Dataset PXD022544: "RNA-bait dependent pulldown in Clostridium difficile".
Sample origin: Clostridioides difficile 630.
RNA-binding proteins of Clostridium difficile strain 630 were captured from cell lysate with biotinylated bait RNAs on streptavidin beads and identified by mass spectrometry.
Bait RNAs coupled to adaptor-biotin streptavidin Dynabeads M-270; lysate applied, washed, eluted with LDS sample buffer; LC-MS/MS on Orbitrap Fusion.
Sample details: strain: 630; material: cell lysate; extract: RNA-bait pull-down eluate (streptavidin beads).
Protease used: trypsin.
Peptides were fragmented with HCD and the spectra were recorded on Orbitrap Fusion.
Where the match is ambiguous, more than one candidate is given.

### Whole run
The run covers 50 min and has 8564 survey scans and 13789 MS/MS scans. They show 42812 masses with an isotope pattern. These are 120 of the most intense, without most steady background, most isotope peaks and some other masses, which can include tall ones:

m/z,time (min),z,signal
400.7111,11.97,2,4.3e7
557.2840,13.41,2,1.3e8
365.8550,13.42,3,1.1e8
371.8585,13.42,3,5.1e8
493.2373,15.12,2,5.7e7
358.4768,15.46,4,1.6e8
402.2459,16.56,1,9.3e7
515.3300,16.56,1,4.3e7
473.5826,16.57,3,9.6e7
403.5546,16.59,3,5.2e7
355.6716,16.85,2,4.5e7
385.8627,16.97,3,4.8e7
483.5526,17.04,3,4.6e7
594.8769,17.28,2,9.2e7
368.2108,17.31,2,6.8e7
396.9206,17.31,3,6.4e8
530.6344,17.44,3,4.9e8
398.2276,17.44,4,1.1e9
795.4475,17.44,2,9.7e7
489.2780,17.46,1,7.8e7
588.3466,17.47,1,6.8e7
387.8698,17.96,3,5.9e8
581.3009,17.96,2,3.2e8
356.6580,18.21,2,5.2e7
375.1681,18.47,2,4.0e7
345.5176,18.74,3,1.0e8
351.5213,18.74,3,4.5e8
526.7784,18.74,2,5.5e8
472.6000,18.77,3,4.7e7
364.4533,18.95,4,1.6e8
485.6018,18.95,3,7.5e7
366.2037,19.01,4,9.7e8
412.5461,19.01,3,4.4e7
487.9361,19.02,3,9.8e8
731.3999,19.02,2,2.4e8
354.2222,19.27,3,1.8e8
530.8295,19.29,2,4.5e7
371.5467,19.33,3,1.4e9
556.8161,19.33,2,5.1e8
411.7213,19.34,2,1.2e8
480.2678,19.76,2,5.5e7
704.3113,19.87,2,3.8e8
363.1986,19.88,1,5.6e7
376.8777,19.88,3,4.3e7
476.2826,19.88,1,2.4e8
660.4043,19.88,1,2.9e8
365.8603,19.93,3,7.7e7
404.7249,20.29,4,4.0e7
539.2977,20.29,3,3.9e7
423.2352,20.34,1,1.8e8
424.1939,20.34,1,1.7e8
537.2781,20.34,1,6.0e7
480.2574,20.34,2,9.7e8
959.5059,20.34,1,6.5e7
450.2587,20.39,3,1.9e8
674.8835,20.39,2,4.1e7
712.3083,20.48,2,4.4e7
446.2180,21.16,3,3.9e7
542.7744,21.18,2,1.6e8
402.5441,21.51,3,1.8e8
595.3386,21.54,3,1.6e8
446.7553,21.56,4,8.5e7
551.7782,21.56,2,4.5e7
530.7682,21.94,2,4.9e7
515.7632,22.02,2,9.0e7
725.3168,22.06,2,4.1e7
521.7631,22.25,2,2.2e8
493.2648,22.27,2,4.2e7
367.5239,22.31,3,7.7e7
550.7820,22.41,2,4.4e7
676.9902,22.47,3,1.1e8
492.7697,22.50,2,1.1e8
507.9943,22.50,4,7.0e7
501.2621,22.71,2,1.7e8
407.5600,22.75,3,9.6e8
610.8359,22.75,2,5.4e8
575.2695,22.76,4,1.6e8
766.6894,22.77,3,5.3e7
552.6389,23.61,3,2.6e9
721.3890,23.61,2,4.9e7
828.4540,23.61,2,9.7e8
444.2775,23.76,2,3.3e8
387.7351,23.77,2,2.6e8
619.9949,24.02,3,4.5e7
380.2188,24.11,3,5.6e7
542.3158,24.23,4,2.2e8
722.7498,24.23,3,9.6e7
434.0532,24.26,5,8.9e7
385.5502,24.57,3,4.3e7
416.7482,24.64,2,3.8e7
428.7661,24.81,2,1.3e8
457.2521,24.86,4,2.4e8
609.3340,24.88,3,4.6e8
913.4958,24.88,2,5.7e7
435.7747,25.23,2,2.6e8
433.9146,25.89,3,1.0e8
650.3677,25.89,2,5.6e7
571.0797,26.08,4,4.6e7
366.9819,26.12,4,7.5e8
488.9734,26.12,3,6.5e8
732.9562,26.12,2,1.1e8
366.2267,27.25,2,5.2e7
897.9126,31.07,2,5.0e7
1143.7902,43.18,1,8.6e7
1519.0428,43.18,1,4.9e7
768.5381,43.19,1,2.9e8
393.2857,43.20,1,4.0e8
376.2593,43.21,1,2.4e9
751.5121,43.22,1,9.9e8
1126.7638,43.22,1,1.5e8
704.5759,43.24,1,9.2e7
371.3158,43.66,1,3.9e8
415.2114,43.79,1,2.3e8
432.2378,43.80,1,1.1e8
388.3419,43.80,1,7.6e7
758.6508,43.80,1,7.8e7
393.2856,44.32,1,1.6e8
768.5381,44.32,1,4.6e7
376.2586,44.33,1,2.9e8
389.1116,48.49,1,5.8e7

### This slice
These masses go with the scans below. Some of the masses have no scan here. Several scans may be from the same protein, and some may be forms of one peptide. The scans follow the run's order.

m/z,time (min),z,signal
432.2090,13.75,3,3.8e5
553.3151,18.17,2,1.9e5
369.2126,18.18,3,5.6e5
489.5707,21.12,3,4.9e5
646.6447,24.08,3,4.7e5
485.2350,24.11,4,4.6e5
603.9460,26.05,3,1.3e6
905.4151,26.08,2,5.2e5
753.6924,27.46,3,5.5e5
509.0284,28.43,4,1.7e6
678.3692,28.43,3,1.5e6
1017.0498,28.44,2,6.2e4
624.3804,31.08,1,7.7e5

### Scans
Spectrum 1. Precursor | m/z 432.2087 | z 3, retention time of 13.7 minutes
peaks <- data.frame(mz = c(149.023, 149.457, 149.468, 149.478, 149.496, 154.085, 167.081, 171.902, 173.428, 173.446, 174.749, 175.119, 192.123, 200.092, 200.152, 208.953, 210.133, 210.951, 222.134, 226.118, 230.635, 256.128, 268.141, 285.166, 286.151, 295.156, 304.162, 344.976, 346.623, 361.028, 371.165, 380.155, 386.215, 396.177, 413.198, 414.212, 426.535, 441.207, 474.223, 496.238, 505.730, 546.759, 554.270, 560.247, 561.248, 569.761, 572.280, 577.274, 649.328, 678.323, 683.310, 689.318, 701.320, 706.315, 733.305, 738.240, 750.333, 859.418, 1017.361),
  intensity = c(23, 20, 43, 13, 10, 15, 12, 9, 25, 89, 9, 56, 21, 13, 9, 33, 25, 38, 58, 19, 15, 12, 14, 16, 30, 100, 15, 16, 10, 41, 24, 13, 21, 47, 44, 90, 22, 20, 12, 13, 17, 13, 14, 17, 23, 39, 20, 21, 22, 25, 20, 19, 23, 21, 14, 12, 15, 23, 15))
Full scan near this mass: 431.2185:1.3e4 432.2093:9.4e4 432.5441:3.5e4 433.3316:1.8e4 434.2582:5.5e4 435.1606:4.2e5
Explained peaks: y1 +R at 175.119 | y2 +E at 304.162 | y3++ +R at 230.635 | y4++ +E at 295.156 | y6++ +YE at 441.207 | y7++ +E at 505.730 | y8++ +Q at 569.761 | b2 +RQ at 285.166 | b3 +E at 414.212 | b4 +Y at 577.274 | b5 +E at 706.315 | b7++ +ER at 496.238 | y2-H2O at 286.151 | y4-NH3 at 572.280 | y5-NH3 at 701.320 | y8-NH3++ at 561.248 | b2-NH3 at 268.141 | b4-NH3 at 560.247 | a3 at 386.215 | a5 at 678.323 | precursor-NH3+++ at 426.535
Best candidate: RQEYEERER
Certainty: very high
Source protein: DNA polymerase III subunit alpha (dnaE, Q180P3)

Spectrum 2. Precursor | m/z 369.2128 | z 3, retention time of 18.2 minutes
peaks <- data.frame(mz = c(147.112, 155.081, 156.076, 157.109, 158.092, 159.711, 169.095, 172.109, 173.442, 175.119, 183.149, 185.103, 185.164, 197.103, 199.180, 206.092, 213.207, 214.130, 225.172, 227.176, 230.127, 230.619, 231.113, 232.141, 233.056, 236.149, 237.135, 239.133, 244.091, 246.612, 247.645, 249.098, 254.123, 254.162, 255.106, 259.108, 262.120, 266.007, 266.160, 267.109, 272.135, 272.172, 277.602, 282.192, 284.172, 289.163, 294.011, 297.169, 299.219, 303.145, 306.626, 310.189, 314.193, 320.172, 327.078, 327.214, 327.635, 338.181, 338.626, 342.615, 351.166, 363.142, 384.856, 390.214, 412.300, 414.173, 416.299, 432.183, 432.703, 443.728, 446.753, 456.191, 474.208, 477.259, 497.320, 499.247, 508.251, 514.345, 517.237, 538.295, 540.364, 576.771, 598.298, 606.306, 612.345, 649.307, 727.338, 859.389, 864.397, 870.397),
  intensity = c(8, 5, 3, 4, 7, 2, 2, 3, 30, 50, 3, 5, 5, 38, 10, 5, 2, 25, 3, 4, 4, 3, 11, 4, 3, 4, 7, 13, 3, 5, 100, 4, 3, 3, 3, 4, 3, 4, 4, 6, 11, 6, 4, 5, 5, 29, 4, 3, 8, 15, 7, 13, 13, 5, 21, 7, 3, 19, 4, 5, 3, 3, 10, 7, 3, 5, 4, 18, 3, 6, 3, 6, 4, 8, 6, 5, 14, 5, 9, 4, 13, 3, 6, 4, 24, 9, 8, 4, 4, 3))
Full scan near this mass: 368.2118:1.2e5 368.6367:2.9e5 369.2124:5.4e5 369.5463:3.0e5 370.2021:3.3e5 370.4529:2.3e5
Explained peaks: y1 +R at 175.119 | y3++ +YR at 247.645 | y6++ +IGD at 390.214 | y7++ +I at 446.753 | b2 +GR at 214.130 | b3 +I at 327.214 | b5 +IG at 497.320 | b6 +D at 612.345 | y1-H2O at 157.109 | y1-NH3 at 158.092 | y2-NH3 at 314.193 | y3-NH3 at 477.259 | y3-NH3++ at 239.133 | y5-NH3 at 649.307 | b2-NH3 at 197.103 | b3-NH3 at 310.189 | a3 at 299.219 | internal-II-CO at 199.180 | internal-II at 227.176 | internal-YR at 320.172
Best candidate: GRIIGDYRR
Certainty: very high
Source protein: Formate acetyltransferase (plfB, Q189V5)

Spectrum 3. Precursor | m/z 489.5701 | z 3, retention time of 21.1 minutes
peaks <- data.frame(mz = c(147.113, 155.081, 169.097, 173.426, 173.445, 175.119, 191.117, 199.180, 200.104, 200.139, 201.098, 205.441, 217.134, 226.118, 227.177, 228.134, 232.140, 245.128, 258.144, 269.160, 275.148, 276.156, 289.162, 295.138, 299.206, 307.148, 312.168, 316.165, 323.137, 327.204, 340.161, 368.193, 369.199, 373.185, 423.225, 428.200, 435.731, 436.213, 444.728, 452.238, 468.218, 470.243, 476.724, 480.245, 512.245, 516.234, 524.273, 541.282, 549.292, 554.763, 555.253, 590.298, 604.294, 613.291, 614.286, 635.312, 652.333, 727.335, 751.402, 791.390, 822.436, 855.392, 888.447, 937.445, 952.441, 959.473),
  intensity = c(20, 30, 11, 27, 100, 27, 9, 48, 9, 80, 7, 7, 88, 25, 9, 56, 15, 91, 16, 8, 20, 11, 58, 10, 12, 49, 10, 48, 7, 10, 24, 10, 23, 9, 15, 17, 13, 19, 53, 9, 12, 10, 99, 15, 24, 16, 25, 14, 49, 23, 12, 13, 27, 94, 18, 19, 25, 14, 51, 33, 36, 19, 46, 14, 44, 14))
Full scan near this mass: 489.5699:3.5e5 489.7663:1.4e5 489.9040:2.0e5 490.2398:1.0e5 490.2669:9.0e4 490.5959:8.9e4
Explained peaks: y1 +R at 175.119 | y2 +G at 232.140 | y3 +H at 369.199 | y4 +M[Oxidation] at 516.234 | y5 +P at 613.291 | y5++ at 307.148 | y6 +N at 727.335 | y8 +GA at 855.392 | y8++ at 428.200 | y9 +P at 952.441 | y9++ at 476.724 | y10++ +A at 512.245 | b3 +AGA at 200.104 | y4-CH4SO at 452.238 | y5-CH4SO at 549.292 | y5-CH4SO++ at 275.148 | y8-CH4SO at 791.390 | y9-CH4SO at 888.447 | y9-CH4SO++ at 444.728 | y9-NH3++ at 468.218 | y10-CH4SO++ at 480.245 | internal-GAP at 226.118 | internal-APF at 316.165 | internal-PGAN at 340.161 | internal-GAPF at 373.185 | internal-PFAPG at 470.243
Best candidate: AGAPFAPGANPM[Oxidation]HGR
Certainty: very high
Source protein: Formate acetyltransferase (plfB, Q189V5)

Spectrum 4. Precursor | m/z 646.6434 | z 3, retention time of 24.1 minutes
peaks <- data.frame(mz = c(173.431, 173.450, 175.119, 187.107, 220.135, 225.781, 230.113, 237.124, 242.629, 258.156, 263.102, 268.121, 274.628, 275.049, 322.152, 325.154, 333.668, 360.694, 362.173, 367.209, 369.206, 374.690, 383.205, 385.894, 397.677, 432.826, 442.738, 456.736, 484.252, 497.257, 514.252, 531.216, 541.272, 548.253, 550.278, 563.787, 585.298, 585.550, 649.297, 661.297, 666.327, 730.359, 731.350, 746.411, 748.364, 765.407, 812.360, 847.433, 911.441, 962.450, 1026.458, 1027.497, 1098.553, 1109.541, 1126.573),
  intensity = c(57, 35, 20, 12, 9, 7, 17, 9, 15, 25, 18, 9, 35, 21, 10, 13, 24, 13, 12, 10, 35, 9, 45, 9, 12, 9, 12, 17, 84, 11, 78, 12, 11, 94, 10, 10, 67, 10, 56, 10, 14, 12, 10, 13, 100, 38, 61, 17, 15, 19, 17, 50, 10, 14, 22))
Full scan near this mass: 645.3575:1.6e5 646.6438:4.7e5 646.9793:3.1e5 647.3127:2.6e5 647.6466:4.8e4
Explained peaks: y1 +R at 175.119 | y2 +M[Oxidation] at 322.152 | y4 +PE at 548.253 | y4++ at 274.628 | y5 +T at 649.297 | y5++ at 325.154 | y6 +Y at 812.360 | y7 +V at 911.441 | y8 +D at 1026.458 | b3 +KTH at 367.209 | b6 +NQG at 666.327 | b6++ at 333.668 | b7 +V at 765.407 | b7++ at 383.205 | b8++ +F at 456.736 | b9 +D at 1027.497 | b9++ at 514.252 | b10 +V at 1126.573 | b10++ at 563.787 | y2-CH4SO at 258.156 | y4-CH4SO at 484.252 | y4-NH3 at 531.216 | y4-CH4SO++ at 242.629 | y5-CH4SO at 585.298 | y6-H2O++ at 397.677 | y7-CH4SO at 847.433 | b7-NH3 at 748.364 | b7-NH3++ at 374.690 | b10-NH3 at 1109.541 | internal-FD at 263.102 | internal-VFD at 362.173
Best candidate: KTHNQGVFDVYTPEM[Oxidation]R
Certainty: very high
Source protein: Formate acetyltransferase (plfB, Q189V5)

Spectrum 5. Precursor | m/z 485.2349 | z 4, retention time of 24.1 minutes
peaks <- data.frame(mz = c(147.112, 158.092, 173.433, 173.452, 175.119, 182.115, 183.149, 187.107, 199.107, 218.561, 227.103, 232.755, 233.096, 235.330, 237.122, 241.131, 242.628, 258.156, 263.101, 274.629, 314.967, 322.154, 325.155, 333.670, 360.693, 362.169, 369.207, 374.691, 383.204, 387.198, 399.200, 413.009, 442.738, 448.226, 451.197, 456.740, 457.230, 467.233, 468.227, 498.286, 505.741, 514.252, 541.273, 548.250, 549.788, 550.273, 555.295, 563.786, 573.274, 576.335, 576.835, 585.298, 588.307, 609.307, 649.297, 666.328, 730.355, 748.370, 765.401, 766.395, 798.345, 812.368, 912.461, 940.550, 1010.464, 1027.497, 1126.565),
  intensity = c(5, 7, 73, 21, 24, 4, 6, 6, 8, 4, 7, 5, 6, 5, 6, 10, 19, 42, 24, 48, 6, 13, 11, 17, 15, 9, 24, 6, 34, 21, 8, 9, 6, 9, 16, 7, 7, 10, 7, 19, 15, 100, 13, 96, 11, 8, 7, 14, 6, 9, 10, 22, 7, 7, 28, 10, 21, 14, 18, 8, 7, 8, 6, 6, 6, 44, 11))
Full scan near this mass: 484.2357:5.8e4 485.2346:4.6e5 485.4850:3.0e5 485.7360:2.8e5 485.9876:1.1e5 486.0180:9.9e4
The same neutral mass as scan 4, in a different charge state and at about the same time. Recurring here: that scan's b10++, y1, y2, y4, y4++, y5, y5++ and y6.
Explained peaks: y1 +R at 175.119 | y2 +M[Oxidation] at 322.154 | y3 +E at 451.197 | y4 +P at 548.250 | y4++ at 274.629 | y5 +T at 649.297 | y5++ at 325.155 | y6 +Y at 812.368 | b4++ at 241.131 | b5 +Q at 609.307 | b6 +G at 666.328 | b6++ at 333.670 | b7 +V at 765.401 | b7++ at 383.204 | b8 +F at 912.461 | b8++ at 456.740 | b9 +D at 1027.497 | b9++ at 514.252 | b10 +V at 1126.565 | b10++ at 563.786 | y1-NH3 at 158.092 | y2-CH4SO at 258.156 | y3-CH4SO at 387.198 | y4-CH4SO++ at 242.628 | y5-CH4SO at 585.298 | b7-NH3 at 748.370 | b7-NH3++ at 374.691 | b8-NH3++ at 448.226 | b9-NH3 at 1010.464 | b9-NH3++ at 505.741 | internal-TP at 199.107 | internal-PE at 227.103 | internal-FD at 263.101 | internal-VFD at 362.169 | internal-NQGV at 399.200
Best candidate: KTHNQGVFDVYTPEM[Oxidation]R
Certainty: very high
Source protein: Formate acetyltransferase (plfB, Q189V5)

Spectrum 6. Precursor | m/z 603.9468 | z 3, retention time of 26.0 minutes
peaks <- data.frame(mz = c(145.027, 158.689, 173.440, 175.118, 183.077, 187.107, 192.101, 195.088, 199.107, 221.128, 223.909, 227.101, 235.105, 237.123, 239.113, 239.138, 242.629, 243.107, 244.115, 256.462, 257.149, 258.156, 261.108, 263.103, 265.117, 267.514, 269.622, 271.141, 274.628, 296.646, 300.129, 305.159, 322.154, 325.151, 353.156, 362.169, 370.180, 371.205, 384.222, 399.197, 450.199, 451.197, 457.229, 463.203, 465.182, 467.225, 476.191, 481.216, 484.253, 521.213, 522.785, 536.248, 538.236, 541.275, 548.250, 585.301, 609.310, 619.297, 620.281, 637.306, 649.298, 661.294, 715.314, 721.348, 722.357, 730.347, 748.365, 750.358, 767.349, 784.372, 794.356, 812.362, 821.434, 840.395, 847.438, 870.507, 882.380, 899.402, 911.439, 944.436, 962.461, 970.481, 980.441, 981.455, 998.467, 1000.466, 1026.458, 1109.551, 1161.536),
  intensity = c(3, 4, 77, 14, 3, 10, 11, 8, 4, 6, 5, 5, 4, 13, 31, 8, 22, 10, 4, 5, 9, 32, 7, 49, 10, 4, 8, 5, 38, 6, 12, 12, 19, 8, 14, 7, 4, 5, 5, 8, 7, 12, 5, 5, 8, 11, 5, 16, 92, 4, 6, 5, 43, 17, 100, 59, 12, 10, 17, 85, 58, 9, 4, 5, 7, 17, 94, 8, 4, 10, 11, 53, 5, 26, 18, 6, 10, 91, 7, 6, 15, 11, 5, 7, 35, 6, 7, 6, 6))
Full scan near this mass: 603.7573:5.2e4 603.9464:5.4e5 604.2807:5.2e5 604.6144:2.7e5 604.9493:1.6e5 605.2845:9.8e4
Relative to scan 4, this peptide measures about 128.09 Da lighter. Shared peaks include that scan's y2, y4, y4++, y5, y5++, y6, y7 and y8. Moved by the same mass, divided by the ion's charge: scan 4's b3 to 239.113 (b2 here), b6 to 538.236 (b5 here), b6++ to 269.622 (b5++ here), b7 to 637.306 (b6 here), b9 to 899.402 (b8 here).
Explained peaks: y1 +R at 175.118 | y2 +M[Oxidation] at 322.154 | y3 +E at 451.197 | y4 +P at 548.250 | y4++ at 274.628 | y5 +T at 649.298 | y5++ at 325.151 | y6 +Y at 812.362 | y7 +V at 911.439 | y8 +D at 1026.458 | b2 +TH at 239.113 | b3 +N at 353.156 | b4 +Q at 481.216 | b5 +G at 538.236 | b5++ at 269.622 | b6 +V at 637.306 | b7 +F at 784.372 | b8 +D at 899.402 | b8++ at 450.199 | b9 +V at 998.467 | b10 +Y at 1161.536 | y2-CH4SO at 258.156 | y4-CH4SO at 484.253 | y4-CH4SO++ at 242.629 | y5-CH4SO at 585.301 | y6-CH4SO at 748.365 | y6-H2O at 794.356 | y8-CH4SO at 962.461 | b4-H2O at 463.203 | b5-NH3 at 521.213 | b5-NH3++ at 261.108 | b6-H2O at 619.297 | b6-NH3 at 620.281 | b7-NH3 at 767.349 | b8-NH3 at 882.380 | a6 at 609.310 | a9 at 970.481 | internal-TP at 199.107 | internal-PE at 227.101 | internal-YT-CO at 237.123 | internal-NQ at 243.107 | internal-FD at 263.103 | internal-YT at 265.117 | internal-NQG at 300.129 | internal-VFD at 362.169 | internal-NQGV at 399.197
Best candidate: THNQGVFDVYTPEM[Oxidation]R
Certainty: very high
Source protein: Formate acetyltransferase (plfB, Q189V5)

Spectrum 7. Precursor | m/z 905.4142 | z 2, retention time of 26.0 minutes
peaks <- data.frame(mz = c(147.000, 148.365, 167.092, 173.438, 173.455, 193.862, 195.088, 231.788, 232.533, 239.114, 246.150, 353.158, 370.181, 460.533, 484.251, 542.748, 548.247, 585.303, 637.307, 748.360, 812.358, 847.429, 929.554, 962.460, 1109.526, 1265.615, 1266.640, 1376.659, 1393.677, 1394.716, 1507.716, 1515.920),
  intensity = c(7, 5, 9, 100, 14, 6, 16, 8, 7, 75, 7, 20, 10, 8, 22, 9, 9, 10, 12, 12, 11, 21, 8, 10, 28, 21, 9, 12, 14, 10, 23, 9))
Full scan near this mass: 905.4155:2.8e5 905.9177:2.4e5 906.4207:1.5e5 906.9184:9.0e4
Same neutral mass as scan 6, at another charge and at about the same time. The peaks in common include scan 6's b2, b3, b6, y4 and y6.
Explained peaks: y4 at 548.247 | y6 +YT at 812.358 | b2 +TH at 239.114 | b3 +N at 353.158 | b6 +QGV at 637.307 | y4-CH4SO at 484.251 | y5-CH4SO at 585.303 | y6-CH4SO at 748.360 | y7-CH4SO at 847.429 | y8-CH4SO at 962.460 | y9-CH4SO at 1109.526 | y11-CH4SO at 1265.615 | y12-CH4SO at 1393.677 | y13-CH4SO at 1507.716
Best candidate: THNQGVFDVYTPEM[Oxidation]R
Certainty: high
Source protein: Formate acetyltransferase (plfB, Q189V5)

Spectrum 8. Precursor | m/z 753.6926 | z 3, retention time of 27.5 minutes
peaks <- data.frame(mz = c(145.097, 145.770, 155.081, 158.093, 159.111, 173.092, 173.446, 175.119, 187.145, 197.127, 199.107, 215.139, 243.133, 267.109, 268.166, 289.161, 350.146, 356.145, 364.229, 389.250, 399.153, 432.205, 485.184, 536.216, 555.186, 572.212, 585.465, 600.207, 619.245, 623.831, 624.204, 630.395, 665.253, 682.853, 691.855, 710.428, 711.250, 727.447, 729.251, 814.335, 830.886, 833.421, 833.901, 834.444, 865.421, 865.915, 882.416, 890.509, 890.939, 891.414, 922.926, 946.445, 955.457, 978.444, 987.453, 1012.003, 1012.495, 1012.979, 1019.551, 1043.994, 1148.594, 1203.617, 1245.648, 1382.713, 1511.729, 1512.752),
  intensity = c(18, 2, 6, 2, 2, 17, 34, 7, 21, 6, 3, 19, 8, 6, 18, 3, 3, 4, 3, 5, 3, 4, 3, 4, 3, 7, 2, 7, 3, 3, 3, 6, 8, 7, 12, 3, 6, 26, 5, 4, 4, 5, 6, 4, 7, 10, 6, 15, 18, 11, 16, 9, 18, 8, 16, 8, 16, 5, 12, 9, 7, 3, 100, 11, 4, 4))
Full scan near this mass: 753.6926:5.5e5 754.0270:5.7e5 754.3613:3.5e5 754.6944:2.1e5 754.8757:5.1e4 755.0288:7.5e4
Explained peaks: y1 +R at 175.119 | y3 +TI at 389.250 | y5 +QL at 630.395 | y6 +P at 727.447 | y6++ at 364.229 | y7 +Y at 890.509 | y8 +E at 1019.551 | y9 +E at 1148.594 | y10 +P at 1245.648 | y11 +H at 1382.713 | y11++ at 691.855 | y14++ +AM[Oxidation]E at 865.421 | y15++ +D at 922.926 | y16++ +E at 987.453 | y17++ +L at 1043.994 | b2 +AT at 173.092 | y1-NH3 at 158.093 | y11-H2O++ at 682.853 | y16-H2O++ at 978.444 | b2-H2O at 155.081 | b3-H2O at 268.166 | a2 at 145.097 | internal-TL-CO at 187.145 | internal-TL-H2O at 197.127 | internal-TL at 215.139 | internal-LE at 243.133 | internal-EH at 267.109 | internal-PEE at 356.145 | internal-AM[Oxidation]EH at 485.184 | y14++ 13C at 865.915
Best candidate: ATLEDAM[Oxidation]EHPEEYPQLTIR
Certainty: very high
Source protein: Formate acetyltransferase (plfB, Q189V5)

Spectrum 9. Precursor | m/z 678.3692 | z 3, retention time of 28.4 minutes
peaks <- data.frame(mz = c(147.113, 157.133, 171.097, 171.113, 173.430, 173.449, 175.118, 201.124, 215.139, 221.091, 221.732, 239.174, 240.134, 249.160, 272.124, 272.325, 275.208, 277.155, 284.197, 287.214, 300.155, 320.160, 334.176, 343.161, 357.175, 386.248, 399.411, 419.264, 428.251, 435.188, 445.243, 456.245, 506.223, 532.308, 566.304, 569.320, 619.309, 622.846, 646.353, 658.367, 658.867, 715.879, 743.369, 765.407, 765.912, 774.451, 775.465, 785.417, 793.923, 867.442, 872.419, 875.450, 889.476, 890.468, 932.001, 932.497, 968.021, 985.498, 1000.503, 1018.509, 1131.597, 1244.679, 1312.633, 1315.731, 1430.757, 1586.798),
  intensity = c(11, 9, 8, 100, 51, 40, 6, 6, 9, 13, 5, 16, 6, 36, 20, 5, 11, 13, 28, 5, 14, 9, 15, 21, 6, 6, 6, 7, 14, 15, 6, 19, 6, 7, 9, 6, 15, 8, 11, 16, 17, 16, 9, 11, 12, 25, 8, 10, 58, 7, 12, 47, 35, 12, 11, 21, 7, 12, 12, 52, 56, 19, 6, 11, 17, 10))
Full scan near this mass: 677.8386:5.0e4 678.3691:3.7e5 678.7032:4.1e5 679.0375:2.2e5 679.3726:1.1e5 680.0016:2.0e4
Explained peaks: y1 +K at 147.113 | y2 +K at 275.208 | y4 +EQ at 532.308 | y5 +N at 646.353 | y6 +K at 774.451 | y7 +D at 889.476 | y7++ at 445.243 | y8 +E at 1018.509 | y9 +I at 1131.597 | y9++ at 566.304 | y10 +L at 1244.679 | y10++ at 622.846 | y11 +A at 1315.731 | y11++ at 658.367 | y12 +D at 1430.757 | y12++ at 715.879 | y13++ +V at 765.407 | y14++ +G at 793.923 | y15++ +Y at 875.450 | y16++ +L at 932.001 | b2 +VA at 171.113 | b3 +L at 284.197 | y8-H2O at 1000.503 | y14-NH3++ at 785.417 | internal-YG at 221.091 | internal-LY-CO at 249.160 | internal-GVD at 272.124 | internal-LY at 277.155 | internal-DAL at 300.155 | internal-YGV at 320.160 | internal-LYG at 334.176 | internal-GVDA at 343.161 | internal-YGVD at 435.188 | y11++ 13C at 658.867 | y13++ 13C at 765.912 | y16++ 13C at 932.497
Best candidate: VALYGVDALIEDKNEQKK
Certainty: very high
Source protein: Formate acetyltransferase (plfB, Q189V5)

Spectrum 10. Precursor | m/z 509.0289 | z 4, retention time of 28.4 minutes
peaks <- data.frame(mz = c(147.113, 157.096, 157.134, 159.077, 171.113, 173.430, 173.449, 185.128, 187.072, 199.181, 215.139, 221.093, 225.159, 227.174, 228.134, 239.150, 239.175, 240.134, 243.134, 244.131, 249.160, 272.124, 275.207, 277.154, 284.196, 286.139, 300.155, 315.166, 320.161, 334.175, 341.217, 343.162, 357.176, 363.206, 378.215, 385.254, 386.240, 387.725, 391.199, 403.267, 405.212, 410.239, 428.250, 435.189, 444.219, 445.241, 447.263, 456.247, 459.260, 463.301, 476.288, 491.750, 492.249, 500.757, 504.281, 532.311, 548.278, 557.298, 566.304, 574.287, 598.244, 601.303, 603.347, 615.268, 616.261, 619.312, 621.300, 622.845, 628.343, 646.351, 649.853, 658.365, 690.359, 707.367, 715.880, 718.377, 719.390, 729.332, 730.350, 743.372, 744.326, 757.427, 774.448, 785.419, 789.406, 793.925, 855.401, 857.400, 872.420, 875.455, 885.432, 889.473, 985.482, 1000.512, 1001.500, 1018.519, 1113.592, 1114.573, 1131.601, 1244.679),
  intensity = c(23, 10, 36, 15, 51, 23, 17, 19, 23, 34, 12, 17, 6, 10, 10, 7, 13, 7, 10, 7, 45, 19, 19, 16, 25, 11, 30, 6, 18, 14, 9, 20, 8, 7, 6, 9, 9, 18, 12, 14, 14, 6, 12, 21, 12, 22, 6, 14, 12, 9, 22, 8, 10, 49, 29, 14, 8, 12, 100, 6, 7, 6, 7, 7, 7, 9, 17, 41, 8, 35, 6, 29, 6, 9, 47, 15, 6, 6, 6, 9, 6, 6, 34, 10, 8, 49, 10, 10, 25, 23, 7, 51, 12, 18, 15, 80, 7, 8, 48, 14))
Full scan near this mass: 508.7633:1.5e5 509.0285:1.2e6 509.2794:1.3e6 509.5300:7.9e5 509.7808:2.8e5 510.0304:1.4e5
Same neutral mass as scan 9, at another charge and at about the same time. Shared peaks include that scan's y9, y9++, y10, y10++, y11++, y12++, y14++ and y15++.
Explained peaks: y1 +K at 147.113 | y2 +K at 275.207 | y3 +Q at 403.267 | y4 +E at 532.311 | y5 +N at 646.351 | y6 +K at 774.448 | y6++ at 387.725 | y7 +D at 889.473 | y7++ at 445.241 | y8 +E at 1018.519 | y9 +I at 1131.601 | y9++ at 566.304 | y10 +L at 1244.679 | y10++ at 622.845 | y11++ +A at 658.365 | y12++ +D at 715.880 | y14++ +GV at 793.925 | y15++ +Y at 875.455 | b2 +VA at 171.113 | b3 +L at 284.196 | b4 +Y at 447.263 | b5 +G at 504.281 | b6 +V at 603.347 | b7 +D at 718.377 | b8 +A at 789.406 | y3-H2O at 385.254 | y3-NH3 at 386.240 | y5-H2O at 628.343 | y5-NH3++ at 315.166 | y6-NH3 at 757.427 | y8-H2O at 1000.512 | y8-NH3 at 1001.500 | y8-H2O++ at 500.757 | y9-H2O at 1113.592 | y9-NH3 at 1114.573 | y9-H2O++ at 557.298 | y11-NH3++ at 649.853 | y12-NH3++ at 707.367 | a5 at 476.288 | internal-GV at 157.096 | internal-AL-CO at 157.134 | internal-DA-CO at 159.077 | internal-AL at 185.128 | internal-DA at 187.072 | internal-LI-CO at 199.181 | internal-IE-CO at 215.139 | internal-YG at 221.093 | internal-LI at 227.174 | internal-IE at 243.134 | internal-DK at 244.131 | internal-LY-CO at 249.160 | internal-GVD at 272.124 | internal-LY at 277.154 | internal-VDA at 286.139 | internal-DAL at 300.155 | internal-YGV at 320.161 | internal-LYG at 334.175 | internal-GVDA at 343.162 | internal-ALYG at 405.212 | internal-YGVD at 435.189
Best candidate: VALYGVDALIEDKNEQKK
Certainty: very high
Source protein: Formate acetyltransferase (plfB, Q189V5)

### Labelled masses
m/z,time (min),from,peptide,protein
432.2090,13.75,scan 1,RQEYEERER,dnaE
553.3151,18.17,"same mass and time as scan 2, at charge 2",GRIIGDYRR,plfB
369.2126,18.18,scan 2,GRIIGDYRR,plfB
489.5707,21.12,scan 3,AGAPFAPGANPM[Oxidation]HGR,plfB
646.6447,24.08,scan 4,KTHNQGVFDVYTPEM[Oxidation]R,plfB
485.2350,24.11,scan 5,KTHNQGVFDVYTPEM[Oxidation]R,plfB
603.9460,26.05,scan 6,THNQGVFDVYTPEM[Oxidation]R,plfB
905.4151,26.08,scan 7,THNQGVFDVYTPEM[Oxidation]R,plfB
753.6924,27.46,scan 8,ATLEDAM[Oxidation]EHPEEYPQLTIR,plfB
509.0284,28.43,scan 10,VALYGVDALIEDKNEQKK,plfB
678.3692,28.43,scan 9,VALYGVDALIEDKNEQKK,plfB
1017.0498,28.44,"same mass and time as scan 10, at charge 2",VALYGVDALIEDKNEQKK,plfB
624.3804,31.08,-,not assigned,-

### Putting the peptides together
- Scans 2, 3, 4, 5, 6, 7, 8, 9 and 10: 6 peptides of Formate acetyltransferase (plfB, Q189V5). These scans cover residues 135-150, 168-194, 613-627 and 696-714 of its 743 residues.